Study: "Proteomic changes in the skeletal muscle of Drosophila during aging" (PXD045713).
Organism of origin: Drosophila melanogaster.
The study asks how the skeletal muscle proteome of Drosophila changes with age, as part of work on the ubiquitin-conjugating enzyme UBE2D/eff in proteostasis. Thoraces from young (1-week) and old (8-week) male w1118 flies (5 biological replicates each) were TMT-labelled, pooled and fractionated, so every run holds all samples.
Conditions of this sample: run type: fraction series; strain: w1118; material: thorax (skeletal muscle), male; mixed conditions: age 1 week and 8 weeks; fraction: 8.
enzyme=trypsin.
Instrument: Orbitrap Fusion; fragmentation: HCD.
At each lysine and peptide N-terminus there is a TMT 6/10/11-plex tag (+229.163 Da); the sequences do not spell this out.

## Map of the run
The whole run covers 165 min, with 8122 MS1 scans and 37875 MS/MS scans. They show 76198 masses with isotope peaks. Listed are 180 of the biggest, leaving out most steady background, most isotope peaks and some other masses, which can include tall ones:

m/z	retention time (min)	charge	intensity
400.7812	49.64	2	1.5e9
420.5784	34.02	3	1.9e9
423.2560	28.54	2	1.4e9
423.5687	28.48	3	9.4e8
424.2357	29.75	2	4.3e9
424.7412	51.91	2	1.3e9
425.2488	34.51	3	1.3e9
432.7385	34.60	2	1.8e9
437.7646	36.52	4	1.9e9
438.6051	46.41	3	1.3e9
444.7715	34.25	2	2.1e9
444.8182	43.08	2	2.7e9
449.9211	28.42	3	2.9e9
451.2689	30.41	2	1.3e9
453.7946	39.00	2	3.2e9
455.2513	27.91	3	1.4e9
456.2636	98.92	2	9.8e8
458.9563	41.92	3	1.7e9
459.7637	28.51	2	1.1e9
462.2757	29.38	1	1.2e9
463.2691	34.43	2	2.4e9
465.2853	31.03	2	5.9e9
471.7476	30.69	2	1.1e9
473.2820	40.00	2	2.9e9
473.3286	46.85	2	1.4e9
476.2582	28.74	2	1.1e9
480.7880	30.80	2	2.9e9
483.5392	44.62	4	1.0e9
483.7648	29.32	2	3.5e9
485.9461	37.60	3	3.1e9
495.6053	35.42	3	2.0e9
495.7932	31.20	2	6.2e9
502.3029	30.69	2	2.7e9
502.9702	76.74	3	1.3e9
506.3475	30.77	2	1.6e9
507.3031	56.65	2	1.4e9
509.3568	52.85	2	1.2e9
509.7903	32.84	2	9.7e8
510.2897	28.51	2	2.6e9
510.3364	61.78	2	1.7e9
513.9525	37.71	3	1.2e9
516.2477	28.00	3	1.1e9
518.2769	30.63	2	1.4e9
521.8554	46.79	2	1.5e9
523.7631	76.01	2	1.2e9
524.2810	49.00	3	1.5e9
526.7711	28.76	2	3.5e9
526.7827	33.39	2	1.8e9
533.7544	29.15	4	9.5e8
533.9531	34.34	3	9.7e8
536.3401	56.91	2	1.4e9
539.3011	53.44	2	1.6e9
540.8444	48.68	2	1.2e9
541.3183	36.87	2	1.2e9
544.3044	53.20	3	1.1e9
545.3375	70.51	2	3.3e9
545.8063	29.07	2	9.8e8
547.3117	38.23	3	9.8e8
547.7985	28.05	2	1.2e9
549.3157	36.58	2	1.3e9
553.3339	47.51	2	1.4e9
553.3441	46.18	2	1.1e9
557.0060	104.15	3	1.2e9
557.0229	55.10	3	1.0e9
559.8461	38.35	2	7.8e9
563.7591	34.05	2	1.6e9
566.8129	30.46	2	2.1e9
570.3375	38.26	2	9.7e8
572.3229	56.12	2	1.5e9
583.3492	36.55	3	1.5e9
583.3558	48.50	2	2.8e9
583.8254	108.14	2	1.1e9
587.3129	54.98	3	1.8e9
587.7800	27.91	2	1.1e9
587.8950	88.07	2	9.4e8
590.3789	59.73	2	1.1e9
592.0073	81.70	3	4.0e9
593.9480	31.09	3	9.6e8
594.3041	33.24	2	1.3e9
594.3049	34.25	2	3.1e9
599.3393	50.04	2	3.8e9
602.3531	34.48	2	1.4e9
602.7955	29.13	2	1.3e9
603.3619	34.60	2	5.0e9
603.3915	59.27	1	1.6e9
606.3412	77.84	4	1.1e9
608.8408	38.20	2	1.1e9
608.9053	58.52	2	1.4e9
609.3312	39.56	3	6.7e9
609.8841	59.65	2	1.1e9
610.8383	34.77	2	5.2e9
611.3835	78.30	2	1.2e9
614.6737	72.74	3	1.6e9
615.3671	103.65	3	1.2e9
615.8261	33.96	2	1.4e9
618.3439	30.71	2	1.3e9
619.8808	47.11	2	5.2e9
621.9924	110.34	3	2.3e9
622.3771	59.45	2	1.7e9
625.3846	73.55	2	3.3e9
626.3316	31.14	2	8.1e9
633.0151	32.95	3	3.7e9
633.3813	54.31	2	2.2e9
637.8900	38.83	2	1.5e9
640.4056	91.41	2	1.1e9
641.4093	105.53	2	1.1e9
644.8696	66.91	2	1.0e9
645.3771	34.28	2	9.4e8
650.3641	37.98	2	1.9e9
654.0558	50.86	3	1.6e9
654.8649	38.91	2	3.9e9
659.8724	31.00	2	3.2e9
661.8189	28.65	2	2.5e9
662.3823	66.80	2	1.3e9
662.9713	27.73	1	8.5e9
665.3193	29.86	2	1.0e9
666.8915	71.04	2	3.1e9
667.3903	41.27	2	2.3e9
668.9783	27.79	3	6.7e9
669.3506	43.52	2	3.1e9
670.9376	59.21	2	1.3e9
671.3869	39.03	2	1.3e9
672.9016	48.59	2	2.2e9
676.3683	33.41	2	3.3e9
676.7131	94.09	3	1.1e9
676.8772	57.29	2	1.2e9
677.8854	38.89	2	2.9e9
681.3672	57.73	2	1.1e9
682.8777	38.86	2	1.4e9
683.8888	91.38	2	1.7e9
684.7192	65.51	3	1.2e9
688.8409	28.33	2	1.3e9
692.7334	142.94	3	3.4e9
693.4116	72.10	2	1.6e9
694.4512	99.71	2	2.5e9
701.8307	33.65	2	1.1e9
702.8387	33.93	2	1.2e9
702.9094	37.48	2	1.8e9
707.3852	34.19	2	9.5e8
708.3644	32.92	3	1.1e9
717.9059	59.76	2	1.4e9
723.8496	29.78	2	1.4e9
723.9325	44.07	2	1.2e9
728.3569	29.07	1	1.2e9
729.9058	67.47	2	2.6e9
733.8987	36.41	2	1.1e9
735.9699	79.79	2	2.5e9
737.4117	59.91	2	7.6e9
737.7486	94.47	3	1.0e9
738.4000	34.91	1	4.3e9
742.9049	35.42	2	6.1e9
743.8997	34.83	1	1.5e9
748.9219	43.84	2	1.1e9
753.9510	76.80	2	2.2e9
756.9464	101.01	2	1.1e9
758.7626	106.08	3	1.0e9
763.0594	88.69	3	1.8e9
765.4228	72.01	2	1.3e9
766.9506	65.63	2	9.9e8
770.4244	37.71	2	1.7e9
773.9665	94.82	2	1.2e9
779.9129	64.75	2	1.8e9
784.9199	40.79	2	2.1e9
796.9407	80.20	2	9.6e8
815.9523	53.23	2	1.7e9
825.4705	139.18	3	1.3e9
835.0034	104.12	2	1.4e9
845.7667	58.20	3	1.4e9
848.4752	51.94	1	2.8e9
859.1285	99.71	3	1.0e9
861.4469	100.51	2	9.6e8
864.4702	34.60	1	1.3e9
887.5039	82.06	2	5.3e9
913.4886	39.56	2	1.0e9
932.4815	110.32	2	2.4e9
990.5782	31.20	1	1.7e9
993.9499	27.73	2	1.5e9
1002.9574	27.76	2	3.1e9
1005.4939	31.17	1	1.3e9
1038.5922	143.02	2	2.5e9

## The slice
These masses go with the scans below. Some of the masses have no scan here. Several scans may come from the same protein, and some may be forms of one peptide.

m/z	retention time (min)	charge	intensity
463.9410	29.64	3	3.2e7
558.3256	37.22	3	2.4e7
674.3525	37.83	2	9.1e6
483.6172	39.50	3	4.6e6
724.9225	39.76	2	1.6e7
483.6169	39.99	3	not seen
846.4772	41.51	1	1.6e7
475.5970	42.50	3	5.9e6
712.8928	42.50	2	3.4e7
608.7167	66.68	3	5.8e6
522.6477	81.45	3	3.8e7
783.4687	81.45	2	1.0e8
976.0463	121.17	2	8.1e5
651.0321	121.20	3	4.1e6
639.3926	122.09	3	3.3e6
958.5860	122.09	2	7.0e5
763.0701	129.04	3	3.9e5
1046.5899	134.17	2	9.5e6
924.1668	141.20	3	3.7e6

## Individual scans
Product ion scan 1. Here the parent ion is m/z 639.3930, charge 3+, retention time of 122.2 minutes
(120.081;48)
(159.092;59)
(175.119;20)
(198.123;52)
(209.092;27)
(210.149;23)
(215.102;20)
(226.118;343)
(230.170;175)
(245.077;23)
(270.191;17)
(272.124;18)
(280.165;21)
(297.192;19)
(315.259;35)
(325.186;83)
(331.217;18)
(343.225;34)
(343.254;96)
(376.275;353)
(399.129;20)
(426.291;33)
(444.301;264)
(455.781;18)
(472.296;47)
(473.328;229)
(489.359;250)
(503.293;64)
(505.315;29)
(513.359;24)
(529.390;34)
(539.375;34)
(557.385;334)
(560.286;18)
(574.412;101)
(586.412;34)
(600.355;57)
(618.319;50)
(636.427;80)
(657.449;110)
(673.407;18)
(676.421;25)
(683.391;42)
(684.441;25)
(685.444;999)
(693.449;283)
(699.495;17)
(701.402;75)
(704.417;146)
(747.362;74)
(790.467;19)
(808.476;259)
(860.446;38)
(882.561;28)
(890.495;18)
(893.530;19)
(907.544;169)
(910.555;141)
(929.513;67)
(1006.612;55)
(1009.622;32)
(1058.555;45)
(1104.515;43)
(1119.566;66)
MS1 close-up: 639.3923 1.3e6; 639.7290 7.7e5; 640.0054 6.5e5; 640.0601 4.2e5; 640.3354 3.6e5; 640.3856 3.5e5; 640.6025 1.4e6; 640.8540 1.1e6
Peaks accounted for:
376.275,y1 +K
489.359,y2 +L
636.427,y3 +F
693.449,y4 +G
808.476,y5 +D
907.544,y6 +V
1006.612,y7 +V
343.254,b1 +I
444.301,b2 +T
557.385,b3 +L
685.444,b4 +Q
910.555,b6 +PQ
1009.622,b7 +V
676.421,y4-NH3
790.467,y5-H2O
426.291,b2-H2O
539.375,b3-H2O
893.530,b6-NH3
315.259,a1
529.390,a3
657.449,a4
882.561,a6
198.123,int(QP-CO)
215.102,int(VD)
226.118,int(QP)
272.124,int(VDG)
325.186,int(PQV)
120.081,immonium F
230.170,cleaved tag
Peptide matches: {"ITLQPQVVDGFLK": 0.99}

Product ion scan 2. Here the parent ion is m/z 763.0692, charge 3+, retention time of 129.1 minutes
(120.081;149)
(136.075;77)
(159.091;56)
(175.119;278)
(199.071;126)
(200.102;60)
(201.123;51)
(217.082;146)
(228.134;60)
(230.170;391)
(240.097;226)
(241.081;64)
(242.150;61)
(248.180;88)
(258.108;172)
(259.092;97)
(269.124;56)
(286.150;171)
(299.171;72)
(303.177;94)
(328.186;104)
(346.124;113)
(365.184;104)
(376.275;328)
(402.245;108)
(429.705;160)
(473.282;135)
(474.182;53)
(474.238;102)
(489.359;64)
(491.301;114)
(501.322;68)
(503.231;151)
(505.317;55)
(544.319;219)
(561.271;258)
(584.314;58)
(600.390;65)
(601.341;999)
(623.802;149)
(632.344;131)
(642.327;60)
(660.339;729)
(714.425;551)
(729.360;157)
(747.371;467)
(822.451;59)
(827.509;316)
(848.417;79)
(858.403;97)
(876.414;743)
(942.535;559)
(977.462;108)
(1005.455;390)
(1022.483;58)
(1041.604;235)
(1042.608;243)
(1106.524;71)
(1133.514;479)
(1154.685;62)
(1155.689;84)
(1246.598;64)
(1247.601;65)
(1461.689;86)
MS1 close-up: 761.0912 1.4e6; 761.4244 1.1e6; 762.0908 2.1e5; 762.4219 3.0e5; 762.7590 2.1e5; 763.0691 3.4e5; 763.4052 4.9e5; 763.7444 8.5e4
Peaks accounted for:
175.119,y1 +R
303.177,y2 +Q
402.245,y3 +V
473.282,y4 +A
544.319,y5 +A
601.341,y6 +G
714.425,y7 +I
827.509,y8 +L
942.535,y9 +D
1041.604,y10 +V
1154.685,y11 +L
474.238,b2 +DE
561.271,b3 +S
660.339,b4 +V
747.371,b5 +S
876.414,b6 +E
1005.455,b7 +E
1133.514,b8 +Q
1246.598,b9 +L
286.150,y2-NH3
584.314,y6-NH3
642.327,b4-H2O
729.360,b5-H2O
858.403,b6-H2O
632.344,a4
848.417,a6
977.462,a7
199.071,int(ES-H2O)
200.102,int(GAA)
217.082,int(ES)
228.134,int(VQ)
240.097,int(EQ-H2O)
241.081,int(EE-H2O)
242.150,int(QL)
258.108,int(EQ)
259.092,int(EE)
299.171,int(AVQ)
328.186,int(LVD)
346.124,int(SEE)
474.182,int(SEEQ)
230.170,cleaved tag
1042.608,y10 iso1
1155.689,y11 iso1
1247.601,b9 iso1
Peptide matches: {"DESVSEEQLVDLIGAAVQR": 0.99}

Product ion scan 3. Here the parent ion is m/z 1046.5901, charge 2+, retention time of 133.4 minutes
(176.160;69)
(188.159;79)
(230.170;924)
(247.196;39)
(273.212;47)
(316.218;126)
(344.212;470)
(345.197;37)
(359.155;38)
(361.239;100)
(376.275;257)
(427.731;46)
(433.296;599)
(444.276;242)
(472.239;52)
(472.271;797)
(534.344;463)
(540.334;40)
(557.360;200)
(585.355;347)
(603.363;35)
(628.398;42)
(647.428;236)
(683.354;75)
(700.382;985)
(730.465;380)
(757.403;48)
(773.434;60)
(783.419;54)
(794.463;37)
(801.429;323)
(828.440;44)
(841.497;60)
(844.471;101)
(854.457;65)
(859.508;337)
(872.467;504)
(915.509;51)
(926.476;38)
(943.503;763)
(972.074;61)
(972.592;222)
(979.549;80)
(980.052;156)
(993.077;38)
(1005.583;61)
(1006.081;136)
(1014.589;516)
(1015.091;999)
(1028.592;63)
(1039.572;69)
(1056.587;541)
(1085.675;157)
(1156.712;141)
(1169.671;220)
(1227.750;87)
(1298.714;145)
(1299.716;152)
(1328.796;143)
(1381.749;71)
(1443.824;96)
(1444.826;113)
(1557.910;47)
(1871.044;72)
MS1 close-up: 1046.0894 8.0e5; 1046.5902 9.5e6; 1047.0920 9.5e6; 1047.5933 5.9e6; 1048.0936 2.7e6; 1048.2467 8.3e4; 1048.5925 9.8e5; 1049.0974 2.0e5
Peaks accounted for:
376.275,y1 +K
433.296,y2 +G
534.344,y3 +T
647.428,y4 +L
794.463,y5 +M(ox)
344.212,b1 +N
472.271,b2 +Q
585.355,b3 +I
700.382,b4 +D
801.429,b5 +T
872.467,b6 +A
943.503,b7 +A
1056.587,b8 +L
1169.671,b9 +I
1298.714,b10 +E
730.465,y5-CH4SO
859.508,y6-CH4SO
972.592,y7-CH4SO
1085.675,y8-CH4SO
1156.712,y9-CH4SO
1227.750,y10-CH4SO
1328.796,y11-CH4SO
1443.824,y12-CH4SO
683.354,b4-NH3
783.419,b5-H2O
854.457,b6-H2O
926.476,b7-NH3
1381.749,b11-CH4SO
316.218,a1
444.276,a2
557.360,a3
773.434,a5
844.471,a6
915.509,a7
1028.592,a8
1014.589,precursor-CH4SO^2
359.155,int(DTAA)
230.170,cleaved tag
1015.091,precursor-CH4SO^2 iso1
1299.716,b10 iso1
1444.826,y12-CH4SO iso1
Peptide matches: {"NQIDTAALIEM(ox)LTGK": 0.99}

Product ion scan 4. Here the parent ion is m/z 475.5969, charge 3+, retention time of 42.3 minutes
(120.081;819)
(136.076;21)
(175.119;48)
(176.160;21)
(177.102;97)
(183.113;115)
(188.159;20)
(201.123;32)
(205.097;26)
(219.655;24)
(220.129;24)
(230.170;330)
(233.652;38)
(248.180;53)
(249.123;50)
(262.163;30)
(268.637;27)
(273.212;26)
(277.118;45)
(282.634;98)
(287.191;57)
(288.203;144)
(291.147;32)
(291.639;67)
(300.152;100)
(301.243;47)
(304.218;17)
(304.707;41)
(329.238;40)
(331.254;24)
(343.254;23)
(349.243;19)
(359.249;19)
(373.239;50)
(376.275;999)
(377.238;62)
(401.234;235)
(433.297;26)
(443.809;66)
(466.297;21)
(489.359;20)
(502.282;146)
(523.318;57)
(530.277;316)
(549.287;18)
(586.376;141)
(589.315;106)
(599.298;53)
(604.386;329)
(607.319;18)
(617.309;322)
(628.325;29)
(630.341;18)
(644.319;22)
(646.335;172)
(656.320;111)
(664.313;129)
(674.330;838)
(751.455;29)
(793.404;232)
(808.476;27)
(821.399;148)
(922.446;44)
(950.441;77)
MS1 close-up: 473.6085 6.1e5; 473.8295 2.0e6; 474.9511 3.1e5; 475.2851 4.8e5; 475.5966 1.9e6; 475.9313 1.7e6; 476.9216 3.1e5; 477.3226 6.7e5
Peaks accounted for:
376.275,y1 +K
604.386,y3 +EV
751.455,y4 +F
808.476,y5 +G
287.191,b1 +G
401.234,b2 +N
530.277,b3 +E
617.309,b4 +S
674.330,b5 +G
821.399,b6 +F
950.441,b7 +E
359.249,y1-NH3
586.376,y3-H2O
599.298,b4-H2O
656.320,b5-H2O
373.239,a2
502.282,a3
589.315,a4
646.335,a5
793.404,a6
922.446,a7
177.102,int(GF-CO)
205.097,int(GF)
249.123,int(FE-CO)
277.118,int(FE)
120.081,immonium F
230.170,cleaved tag
Peptide matches: {"GNESGFEVK": 0.99}

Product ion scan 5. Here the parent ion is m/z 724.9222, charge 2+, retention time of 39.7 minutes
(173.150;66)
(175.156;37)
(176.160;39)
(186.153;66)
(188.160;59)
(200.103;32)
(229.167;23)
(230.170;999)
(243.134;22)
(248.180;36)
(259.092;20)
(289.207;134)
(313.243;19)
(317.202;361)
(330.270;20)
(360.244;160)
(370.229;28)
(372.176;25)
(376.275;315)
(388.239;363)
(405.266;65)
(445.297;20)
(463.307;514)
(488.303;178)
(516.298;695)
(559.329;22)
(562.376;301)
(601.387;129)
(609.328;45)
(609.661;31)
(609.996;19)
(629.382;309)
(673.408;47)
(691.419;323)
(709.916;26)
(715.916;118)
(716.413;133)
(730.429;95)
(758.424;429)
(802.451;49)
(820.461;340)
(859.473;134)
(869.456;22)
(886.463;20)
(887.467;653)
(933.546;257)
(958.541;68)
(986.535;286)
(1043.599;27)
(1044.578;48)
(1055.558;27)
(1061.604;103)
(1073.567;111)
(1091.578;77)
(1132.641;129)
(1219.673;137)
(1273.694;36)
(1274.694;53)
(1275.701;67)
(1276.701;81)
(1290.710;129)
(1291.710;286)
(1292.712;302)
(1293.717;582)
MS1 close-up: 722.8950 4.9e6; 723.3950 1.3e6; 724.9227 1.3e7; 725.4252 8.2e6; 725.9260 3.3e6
Peaks accounted for:
376.275,y1 +K
463.307,y2 +S
562.376,y3 +V
691.419,y4 +E
820.461,y5 +E
933.546,y6 +L
1061.604,y7 +Q
1132.641,y8 +A
317.202,b1 +S
388.239,b2 +A
516.298,b3 +Q
629.382,b4 +L
758.424,b5 +E
887.467,b6 +E
986.535,b7 +V
1073.567,b8 +S
445.297,y2-H2O
673.408,y4-H2O
802.451,y5-H2O
1043.599,y7-H2O
1044.578,y7-NH3
370.229,b2-H2O
869.456,b6-H2O
1055.558,b8-H2O
289.207,a1
360.244,a2
488.303,a3
601.387,a4
730.429,a5
859.473,a6
958.541,a7
715.916,precursor-H2O^2
716.413,precursor-NH3^2
200.103,int(AQ)
243.134,int(LE)
259.092,int(EE)
372.176,int(LEE)
230.170,cleaved tag
Peptide matches: {"SAQLEEVSK": 0.99}

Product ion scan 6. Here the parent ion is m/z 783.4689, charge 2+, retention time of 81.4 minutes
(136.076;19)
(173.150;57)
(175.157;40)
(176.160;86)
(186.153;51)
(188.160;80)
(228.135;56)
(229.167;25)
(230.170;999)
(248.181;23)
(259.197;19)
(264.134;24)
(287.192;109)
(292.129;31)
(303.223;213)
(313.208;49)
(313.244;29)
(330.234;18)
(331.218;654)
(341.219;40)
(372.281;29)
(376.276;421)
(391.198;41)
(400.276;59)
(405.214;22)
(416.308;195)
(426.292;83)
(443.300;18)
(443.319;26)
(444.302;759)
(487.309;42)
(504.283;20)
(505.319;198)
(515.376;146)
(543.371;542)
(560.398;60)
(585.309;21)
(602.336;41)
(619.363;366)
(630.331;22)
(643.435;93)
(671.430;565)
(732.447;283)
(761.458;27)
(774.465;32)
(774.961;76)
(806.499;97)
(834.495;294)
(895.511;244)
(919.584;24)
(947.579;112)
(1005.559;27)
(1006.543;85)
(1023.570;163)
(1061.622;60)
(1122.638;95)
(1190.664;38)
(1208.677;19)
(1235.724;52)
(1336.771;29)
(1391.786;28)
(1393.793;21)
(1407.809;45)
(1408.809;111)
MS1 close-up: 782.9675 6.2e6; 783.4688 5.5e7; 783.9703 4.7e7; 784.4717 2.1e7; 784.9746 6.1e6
Peaks accounted for:
376.276,y1 +K
505.319,y2 +E
619.363,y3 +N
732.447,y4 +L
895.511,y5 +Y
1023.570,y6 +Q
1122.638,y7 +V
1235.724,y8 +L
331.218,b1 +T
444.302,b2 +L
543.371,b3 +V
671.430,b4 +Q
834.495,b5 +Y
947.579,b6 +L
1061.622,b7 +N
1190.664,b8 +E
487.309,y2-H2O
602.336,y3-NH3
1005.559,y6-H2O
1006.543,y6-NH3
426.292,b2-H2O
303.223,a1
416.308,a2
515.376,a3
643.435,a4
806.499,a5
919.584,a6
774.465,precursor-H2O^2
774.961,precursor-NH3^2
228.135,int(VQ)
264.134,int(QY-CO)
292.129,int(QY)
341.219,int(LVQ)
391.198,int(VQY)
405.214,int(QYL)
504.283,int(LVQY)
136.076,immonium Y
230.170,cleaved tag
Peptide matches: {"TLVQYLNEK": 0.99}

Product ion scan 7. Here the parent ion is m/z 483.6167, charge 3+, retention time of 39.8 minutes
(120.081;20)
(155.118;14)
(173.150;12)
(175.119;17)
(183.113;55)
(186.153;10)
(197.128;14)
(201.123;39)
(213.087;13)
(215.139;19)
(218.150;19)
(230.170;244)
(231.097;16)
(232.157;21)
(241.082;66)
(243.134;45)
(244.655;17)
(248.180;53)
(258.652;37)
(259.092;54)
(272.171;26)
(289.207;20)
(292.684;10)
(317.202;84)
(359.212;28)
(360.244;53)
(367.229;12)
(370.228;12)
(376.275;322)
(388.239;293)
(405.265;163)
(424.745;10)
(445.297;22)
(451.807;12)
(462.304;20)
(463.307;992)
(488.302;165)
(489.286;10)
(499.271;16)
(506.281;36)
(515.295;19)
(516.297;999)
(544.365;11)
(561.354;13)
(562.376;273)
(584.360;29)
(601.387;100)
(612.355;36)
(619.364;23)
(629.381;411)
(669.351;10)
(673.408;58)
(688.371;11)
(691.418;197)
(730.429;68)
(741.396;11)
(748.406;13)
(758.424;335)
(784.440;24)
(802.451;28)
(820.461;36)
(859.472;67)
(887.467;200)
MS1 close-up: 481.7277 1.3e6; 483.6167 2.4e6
The same neutral mass as scan 5, in a different charge state and at about the same time. Shared peaks include that scan's b4, b5, b6, y1, y2, y3, y4 and y5.
Peaks accounted for:
376.275,y1 +K
463.307,y2 +S
232.157,y2^2
562.376,y3 +V
691.418,y4 +E
820.461,y5 +E
317.202,b1 +S
388.239,b2 +A
516.297,b3 +Q
629.381,b4 +L
758.424,b5 +E
887.467,b6 +E
445.297,y2-H2O
544.365,y3-H2O
673.408,y4-H2O
802.451,y5-H2O
370.228,b2-H2O
499.271,b3-NH3
612.355,b4-NH3
741.396,b5-NH3
289.207,a1
360.244,a2
488.302,a3
601.387,a4
730.429,a5
859.472,a6
215.139,int(LE-CO)
231.097,int(EE-CO)
241.082,int(EE-H2O)
243.134,int(LE)
259.092,int(EE)
230.170,cleaved tag
Peptide matches: {"SAQLEEVSK": 0.99}

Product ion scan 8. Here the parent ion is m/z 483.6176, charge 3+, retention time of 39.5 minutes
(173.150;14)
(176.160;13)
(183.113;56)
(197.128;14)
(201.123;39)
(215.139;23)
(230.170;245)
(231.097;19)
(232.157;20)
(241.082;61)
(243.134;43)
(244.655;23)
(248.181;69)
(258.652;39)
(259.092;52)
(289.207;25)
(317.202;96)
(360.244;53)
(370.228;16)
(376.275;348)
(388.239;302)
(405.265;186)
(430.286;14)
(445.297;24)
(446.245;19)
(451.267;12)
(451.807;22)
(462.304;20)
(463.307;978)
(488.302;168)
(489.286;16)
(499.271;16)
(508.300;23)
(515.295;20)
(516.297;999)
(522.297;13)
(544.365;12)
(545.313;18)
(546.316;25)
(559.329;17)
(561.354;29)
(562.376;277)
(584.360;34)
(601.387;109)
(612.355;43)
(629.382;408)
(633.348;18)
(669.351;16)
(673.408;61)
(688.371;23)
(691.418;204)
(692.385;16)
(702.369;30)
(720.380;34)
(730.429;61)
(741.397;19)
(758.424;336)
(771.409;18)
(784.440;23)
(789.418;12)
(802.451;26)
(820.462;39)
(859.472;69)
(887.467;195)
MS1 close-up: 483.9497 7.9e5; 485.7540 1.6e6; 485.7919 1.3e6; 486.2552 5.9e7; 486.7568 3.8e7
The same neutral mass as scan 5, at another charge and at about the same time. The peaks in common include scan 5's b4, b5, b6, y1, y2, y3, y4 and y5.
Peaks accounted for:
376.275,y1 +K
463.307,y2 +S
232.157,y2^2
562.376,y3 +V
691.418,y4 +E
820.462,y5 +E
317.202,b1 +S
388.239,b2 +A
516.297,b3 +Q
629.382,b4 +L
758.424,b5 +E
887.467,b6 +E
445.297,y2-H2O
544.365,y3-H2O
673.408,y4-H2O
802.451,y5-H2O
522.297,y7-H2O^2
370.228,b2-H2O
499.271,b3-NH3
612.355,b4-NH3
741.397,b5-NH3
289.207,a1
360.244,a2
488.302,a3
601.387,a4
730.429,a5
859.472,a6
215.139,int(LE-CO)
231.097,int(EE-CO)
241.082,int(EE-H2O)
243.134,int(LE)
259.092,int(EE)
230.170,cleaved tag
Peptide matches: {"SAQLEEVSK": 0.99}

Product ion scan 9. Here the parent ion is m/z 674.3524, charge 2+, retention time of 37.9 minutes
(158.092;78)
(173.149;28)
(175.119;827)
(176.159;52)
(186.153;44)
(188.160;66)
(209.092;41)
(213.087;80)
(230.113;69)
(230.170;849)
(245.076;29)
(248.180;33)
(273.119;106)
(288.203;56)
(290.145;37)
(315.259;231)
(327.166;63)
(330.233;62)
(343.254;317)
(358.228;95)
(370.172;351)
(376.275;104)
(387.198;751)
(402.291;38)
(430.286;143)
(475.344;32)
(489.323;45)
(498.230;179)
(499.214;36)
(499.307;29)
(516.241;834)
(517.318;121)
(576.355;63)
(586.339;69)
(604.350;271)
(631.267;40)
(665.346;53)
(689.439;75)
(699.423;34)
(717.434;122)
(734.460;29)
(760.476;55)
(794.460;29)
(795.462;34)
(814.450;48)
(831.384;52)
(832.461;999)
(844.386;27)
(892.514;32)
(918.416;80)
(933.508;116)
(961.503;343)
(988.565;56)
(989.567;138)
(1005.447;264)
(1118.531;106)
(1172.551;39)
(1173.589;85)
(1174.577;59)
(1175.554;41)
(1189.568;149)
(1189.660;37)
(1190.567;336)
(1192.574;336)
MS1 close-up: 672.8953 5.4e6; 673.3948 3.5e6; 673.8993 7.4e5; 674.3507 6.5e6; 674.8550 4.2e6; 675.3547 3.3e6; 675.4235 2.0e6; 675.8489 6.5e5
Peaks accounted for:
175.119,y1 +R
290.145,y2 +D
387.198,y3 +P
516.241,y4 +E
631.267,y5 +D
831.384,y7 +SL
918.416,y8 +S
1005.447,y9 +S
343.254,b1 +L
430.286,b2 +S
517.318,b3 +S
604.350,b4 +S
717.434,b5 +L
832.461,b6 +D
961.503,b7 +E
1173.589,b9 +PD
158.092,y1-NH3
273.119,y2-NH3
370.172,y3-NH3
498.230,y4-H2O
499.214,y4-NH3
499.307,b3-H2O
586.339,b4-H2O
699.423,b5-H2O
814.450,b6-H2O
315.259,a1
402.291,a2
489.323,a3
576.355,a4
689.439,a5
933.508,a7
665.346,precursor-H2O^2
213.087,int(PD)
245.076,int(DE)
230.170,cleaved tag
Peptide matches: {"LSSSLDEPDR": 0.99}

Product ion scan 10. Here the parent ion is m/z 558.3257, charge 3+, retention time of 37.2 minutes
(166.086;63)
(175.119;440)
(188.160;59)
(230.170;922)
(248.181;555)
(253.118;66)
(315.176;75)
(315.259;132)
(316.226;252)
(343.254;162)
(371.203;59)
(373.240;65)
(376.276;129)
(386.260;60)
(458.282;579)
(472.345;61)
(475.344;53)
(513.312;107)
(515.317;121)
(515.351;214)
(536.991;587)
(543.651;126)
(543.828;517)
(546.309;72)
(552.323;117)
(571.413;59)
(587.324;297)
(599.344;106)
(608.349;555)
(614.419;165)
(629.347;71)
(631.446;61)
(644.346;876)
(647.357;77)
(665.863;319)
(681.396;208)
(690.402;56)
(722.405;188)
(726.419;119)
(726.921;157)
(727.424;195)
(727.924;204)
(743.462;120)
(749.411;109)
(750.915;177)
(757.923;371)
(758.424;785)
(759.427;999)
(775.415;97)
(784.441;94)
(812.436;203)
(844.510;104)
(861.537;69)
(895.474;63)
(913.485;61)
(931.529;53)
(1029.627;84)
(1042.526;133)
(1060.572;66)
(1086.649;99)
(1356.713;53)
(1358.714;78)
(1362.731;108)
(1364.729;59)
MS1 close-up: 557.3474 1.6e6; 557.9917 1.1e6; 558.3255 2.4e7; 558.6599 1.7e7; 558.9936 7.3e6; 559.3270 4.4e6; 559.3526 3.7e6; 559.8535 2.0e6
Peaks accounted for:
376.276,y1 +K
475.344,y2 +V
631.446,y3 +R
316.226,y3^2
861.537,y5 +TE
1086.649,y7 +PQ
543.828,y7^2
1042.526,b7
614.419,y3-NH3
743.462,y4-NH3
844.510,y5-NH3
552.323,precursor-H2O^3
230.170,cleaved tag
Peptide matches: {"WNGPQTERVK": 0.75}

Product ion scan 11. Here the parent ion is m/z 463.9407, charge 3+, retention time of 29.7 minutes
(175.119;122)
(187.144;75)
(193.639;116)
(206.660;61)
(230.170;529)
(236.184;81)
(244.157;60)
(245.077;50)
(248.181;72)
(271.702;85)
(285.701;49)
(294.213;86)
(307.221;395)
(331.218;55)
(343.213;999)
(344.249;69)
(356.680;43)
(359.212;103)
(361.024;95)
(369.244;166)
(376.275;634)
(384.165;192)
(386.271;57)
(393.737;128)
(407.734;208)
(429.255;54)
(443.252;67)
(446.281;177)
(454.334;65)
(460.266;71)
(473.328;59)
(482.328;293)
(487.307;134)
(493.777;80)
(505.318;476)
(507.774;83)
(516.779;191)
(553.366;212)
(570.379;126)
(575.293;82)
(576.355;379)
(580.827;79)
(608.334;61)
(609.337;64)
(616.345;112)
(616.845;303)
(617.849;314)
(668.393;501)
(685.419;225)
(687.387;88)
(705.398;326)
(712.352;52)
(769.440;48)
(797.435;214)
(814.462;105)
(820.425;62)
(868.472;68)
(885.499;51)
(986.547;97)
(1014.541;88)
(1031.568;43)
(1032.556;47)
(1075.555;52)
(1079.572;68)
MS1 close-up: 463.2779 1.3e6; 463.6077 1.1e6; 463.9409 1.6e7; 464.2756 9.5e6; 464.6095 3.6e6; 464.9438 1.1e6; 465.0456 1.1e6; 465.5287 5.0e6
Peaks accounted for:
376.275,y1 +K
505.318,y2 +E
576.355,y3 +A
705.398,y4 +E
820.425,y5 +D
386.271,b1 +R
193.639,b1^2
285.701,b3^2 +LA
685.419,b4 +D
343.213,b4^2
814.462,b5 +E
407.734,b5^2
885.499,b6 +A
443.252,b6^2
1014.541,b7 +E
507.774,b7^2
487.307,y2-H2O
244.157,y2-H2O^2
687.387,y4-H2O
482.328,b2-NH3
553.366,b3-NH3
668.393,b4-NH3
797.435,b5-NH3
868.472,b6-NH3
986.547,a7
245.077,int(DE)
230.170,cleaved tag
Peptide matches: {"RLADEAEK": 0.99}

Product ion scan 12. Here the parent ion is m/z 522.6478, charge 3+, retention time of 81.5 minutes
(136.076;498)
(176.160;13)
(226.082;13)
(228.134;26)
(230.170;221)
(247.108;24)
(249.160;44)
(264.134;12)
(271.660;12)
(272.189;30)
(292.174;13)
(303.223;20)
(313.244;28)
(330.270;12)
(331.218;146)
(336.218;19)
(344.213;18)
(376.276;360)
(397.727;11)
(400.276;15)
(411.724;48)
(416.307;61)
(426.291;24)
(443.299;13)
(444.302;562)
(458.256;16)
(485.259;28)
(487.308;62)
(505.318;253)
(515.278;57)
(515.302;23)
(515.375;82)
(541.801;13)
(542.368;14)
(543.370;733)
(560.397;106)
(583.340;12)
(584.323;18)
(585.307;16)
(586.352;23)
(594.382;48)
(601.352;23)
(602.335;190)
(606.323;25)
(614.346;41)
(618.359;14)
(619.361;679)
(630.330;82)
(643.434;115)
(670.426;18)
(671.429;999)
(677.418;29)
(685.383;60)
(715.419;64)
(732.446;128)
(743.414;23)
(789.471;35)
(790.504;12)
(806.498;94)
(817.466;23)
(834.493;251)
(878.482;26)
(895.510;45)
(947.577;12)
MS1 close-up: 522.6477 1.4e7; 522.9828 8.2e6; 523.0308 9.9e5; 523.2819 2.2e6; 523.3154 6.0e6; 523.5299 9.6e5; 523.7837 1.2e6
The same neutral mass as scan 6, at another charge and at about the same time. Recurring here: scan 6's b4, b5, b6, y1, y2, y3, y4 and y5.
Peaks accounted for:
376.276,y1 +K
505.318,y2 +E
619.361,y3 +N
732.446,y4 +L
895.510,y5 +Y
618.359,y8^2 +LVQ
331.218,b1 +T
444.302,b2 +L
543.370,b3 +V
671.429,b4 +Q
834.493,b5 +Y
947.577,b6 +L
487.308,y2-H2O
601.352,y3-H2O
602.335,y3-NH3
715.419,y4-NH3
878.482,y5-NH3
426.291,b2-H2O
817.466,b5-NH3
303.223,a1
416.307,a2
515.375,a3
643.434,a4
806.498,a5
228.134,int(VQ)
136.076,immonium Y
230.170,cleaved tag
Peptide matches: {"TLVQYLNEK": 0.99}

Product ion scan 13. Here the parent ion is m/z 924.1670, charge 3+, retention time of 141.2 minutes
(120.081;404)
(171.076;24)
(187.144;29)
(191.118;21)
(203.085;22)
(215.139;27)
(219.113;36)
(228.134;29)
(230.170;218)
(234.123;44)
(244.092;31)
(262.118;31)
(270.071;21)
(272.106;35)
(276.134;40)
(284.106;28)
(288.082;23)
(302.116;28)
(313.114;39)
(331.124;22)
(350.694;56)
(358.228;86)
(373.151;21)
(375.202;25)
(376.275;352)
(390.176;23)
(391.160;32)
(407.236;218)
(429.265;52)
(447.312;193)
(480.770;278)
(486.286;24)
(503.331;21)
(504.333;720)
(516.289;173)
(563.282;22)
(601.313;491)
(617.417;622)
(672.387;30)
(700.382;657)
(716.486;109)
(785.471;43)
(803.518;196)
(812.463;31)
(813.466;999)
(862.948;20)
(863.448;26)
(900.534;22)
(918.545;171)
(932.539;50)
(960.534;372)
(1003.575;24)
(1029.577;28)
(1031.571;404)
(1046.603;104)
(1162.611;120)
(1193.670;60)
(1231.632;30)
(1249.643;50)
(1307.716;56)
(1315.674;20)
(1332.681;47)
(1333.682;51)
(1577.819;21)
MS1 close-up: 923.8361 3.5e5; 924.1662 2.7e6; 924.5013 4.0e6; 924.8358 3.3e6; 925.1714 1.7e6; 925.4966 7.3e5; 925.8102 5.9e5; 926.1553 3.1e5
Peaks accounted for:
376.275,y1 +K
447.312,y2 +A
504.333,y3 +G
617.417,y4 +L
716.486,y5 +V
803.518,y6 +S
918.545,y7 +D
1046.603,y8 +Q
1193.670,y9 +F
1307.716,y10 +N
358.228,b1 +Q
429.265,b2 +A
486.286,b3 +G
601.313,b4 +D
700.382,b5 +V
813.466,b6 +L
960.534,b7 +F
1031.571,b8 +A
1162.611,b9 +M
1249.643,b10 +S
1577.819,b13 +TLN
900.534,y7-H2O
1029.577,y8-NH3
1231.632,b10-H2O
1332.681,b11-H2O
672.387,a5
785.471,a6
932.539,a7
1003.575,a8
187.144,int(TL-CO)
191.118,int(FA-CO)
203.085,int(AM)
215.139,int(TL)
219.113,int(FA)
228.134,int(LN)
234.123,int(NF-CO)
244.092,int(QD)
262.118,int(NF)
276.134,int(FQ)
313.114,int(QDS-H2O)
331.124,int(QDS)
375.202,int(LNF)
390.176,int(NFQ)
391.160,int(FQD)
120.081,immonium F
230.170,cleaved tag
1333.682,b11-H2O iso1
Peptide matches: {"QAGDVLFAMSTLNFQDSVLGAK": 0.99}

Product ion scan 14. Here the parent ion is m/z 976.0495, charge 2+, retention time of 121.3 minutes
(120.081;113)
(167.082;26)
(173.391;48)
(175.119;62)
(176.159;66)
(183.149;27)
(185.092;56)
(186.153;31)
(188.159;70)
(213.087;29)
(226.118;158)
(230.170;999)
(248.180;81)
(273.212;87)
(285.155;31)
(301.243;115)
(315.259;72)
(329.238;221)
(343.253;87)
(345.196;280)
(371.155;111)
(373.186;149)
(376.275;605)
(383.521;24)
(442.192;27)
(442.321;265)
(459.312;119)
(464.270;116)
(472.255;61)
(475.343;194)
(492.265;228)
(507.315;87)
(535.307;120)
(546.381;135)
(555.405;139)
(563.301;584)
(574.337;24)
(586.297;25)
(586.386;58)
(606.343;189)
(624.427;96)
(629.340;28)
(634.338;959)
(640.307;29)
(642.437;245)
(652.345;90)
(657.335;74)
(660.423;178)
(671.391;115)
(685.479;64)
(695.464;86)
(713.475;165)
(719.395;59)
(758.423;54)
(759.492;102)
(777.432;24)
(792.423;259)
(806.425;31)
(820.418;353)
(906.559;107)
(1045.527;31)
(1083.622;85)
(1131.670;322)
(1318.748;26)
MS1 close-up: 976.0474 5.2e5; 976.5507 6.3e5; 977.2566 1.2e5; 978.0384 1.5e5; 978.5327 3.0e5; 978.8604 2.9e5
Peaks accounted for:
376.275,y1 +K
475.343,y2 +V
546.381,y3 +A
660.423,y4 +N
759.492,y5 +V
906.559,y6 +F
1131.670,y8 +PQ
345.196,b1 +D
492.265,b2 +F
563.301,b3 +A
634.338,b4 +A
820.418,b5 +W
1045.527,b7 +PQ
464.270,a2
535.307,a3
606.343,a4
792.423,a5
226.118,int(PQ)
285.155,int(VNA)
373.186,int(PQF)
472.255,int(PQFV)
586.297,int(PQFVN)
657.335,int(PQFVNA)
120.081,immonium F
230.170,cleaved tag
Peptide matches: {"DFAAWPQFVNAVK": 0.99}

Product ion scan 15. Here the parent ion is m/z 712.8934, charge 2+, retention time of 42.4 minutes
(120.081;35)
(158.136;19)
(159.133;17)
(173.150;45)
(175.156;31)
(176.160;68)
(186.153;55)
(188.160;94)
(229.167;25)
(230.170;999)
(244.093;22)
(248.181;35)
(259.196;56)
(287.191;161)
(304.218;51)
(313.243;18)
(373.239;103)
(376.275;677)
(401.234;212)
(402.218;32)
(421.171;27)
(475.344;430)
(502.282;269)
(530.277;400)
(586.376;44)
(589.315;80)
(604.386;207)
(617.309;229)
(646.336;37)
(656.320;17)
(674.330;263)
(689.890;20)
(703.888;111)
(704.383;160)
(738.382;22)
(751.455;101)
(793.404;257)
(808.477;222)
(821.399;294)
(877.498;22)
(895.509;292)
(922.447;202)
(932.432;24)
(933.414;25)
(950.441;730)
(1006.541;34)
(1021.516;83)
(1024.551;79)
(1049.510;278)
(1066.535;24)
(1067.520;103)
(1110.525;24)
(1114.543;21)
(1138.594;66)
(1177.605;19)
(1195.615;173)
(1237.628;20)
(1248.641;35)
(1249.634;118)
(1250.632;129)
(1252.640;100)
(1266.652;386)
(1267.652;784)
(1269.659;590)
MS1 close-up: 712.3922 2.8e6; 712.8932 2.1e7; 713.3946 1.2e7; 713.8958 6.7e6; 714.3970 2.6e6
Same neutral mass as scan 4, in a different charge state and at about the same time. Recurring here: scan 4's b4, b5, b6, b7, y1, y3, y4 and y5.
Peaks accounted for:
376.275,y1 +K
475.344,y2 +V
604.386,y3 +E
751.455,y4 +F
808.477,y5 +G
895.509,y6 +S
1024.551,y7 +E
1138.594,y8 +N
287.191,b1 +G
401.234,b2 +N
530.277,b3 +E
617.309,b4 +S
674.330,b5 +G
821.399,b6 +F
950.441,b7 +E
1049.510,b8 +V
586.376,y3-H2O
877.498,y6-H2O
1006.541,y7-H2O
656.320,b5-H2O
932.432,b7-H2O
933.414,b7-NH3
259.196,a1
373.239,a2
502.282,a3
589.315,a4
646.336,a5
793.404,a6
922.447,a7
1021.516,a8
703.888,precursor-H2O^2
704.383,precursor-NH3^2
244.093,int(NE)
421.171,int(ESGF)
120.081,immonium F
230.170,cleaved tag
Peptide matches: {"GNESGFEVK": 0.99}

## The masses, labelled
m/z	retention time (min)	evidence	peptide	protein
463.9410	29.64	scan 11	RLADEAEK	SmydA-9
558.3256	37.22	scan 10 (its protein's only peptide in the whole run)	WNGPQTERVK (uncertain)	HDC03437 (Q6IH37), if the peptide is right (rests on one peptide)
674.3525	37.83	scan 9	LSSSLDEPDR	CG8858
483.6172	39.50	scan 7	SAQLEEVSK	GH07286p (Q9VD14)
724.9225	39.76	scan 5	SAQLEEVSK	GH07286p (Q9VD14)
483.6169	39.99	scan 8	SAQLEEVSK	GH07286p (Q9VD14)
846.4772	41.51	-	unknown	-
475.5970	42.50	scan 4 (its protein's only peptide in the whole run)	GNESGFEVK	msk (rests on one peptide)
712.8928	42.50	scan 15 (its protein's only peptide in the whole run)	GNESGFEVK	msk (rests on one peptide)
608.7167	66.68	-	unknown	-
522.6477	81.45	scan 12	TLVQYLNEK	SmydA-9
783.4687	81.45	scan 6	TLVQYLNEK	SmydA-9
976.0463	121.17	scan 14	DFAAWPQFVNAVK	CG8858
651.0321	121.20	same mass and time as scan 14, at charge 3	DFAAWPQFVNAVK	CG8858
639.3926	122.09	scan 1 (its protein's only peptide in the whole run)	ITLQPQVVDGFLK	LD37516p (Q9VC06) (rests on one peptide)
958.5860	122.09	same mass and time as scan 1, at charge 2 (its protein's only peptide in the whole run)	ITLQPQVVDGFLK	LD37516p (Q9VC06) (rests on one peptide)
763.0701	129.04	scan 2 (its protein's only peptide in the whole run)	DESVSEEQLVDLIGAAVQR	Mocs1 (rests on one peptide)
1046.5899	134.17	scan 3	NQIDTAALIEM(ox)LTGK	Mlc2
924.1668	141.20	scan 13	QAGDVLFAMSTLNFQDSVLGAK	GH07286p (Q9VD14)

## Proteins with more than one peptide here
- Scans 5, 7, 8 and 13: 2 peptides of GH07286p (Dmel\CG13850, Q9VD14). These scans cover residues 241-262 and 332-340 of its 564 residues.
- Scans 6, 11 and 12: 2 peptides of RE62495p (SmydA-9, Q8SYH2). These scans cover residues 352-360 and 438-445 of its 500 residues.
- Scans 9 and 14: 2 peptides of Proteasome-associated protein ECM29 homolog (CG8858, Q9V677). These scans cover residues 771-783 and 1576-1585 of its 1890 residues.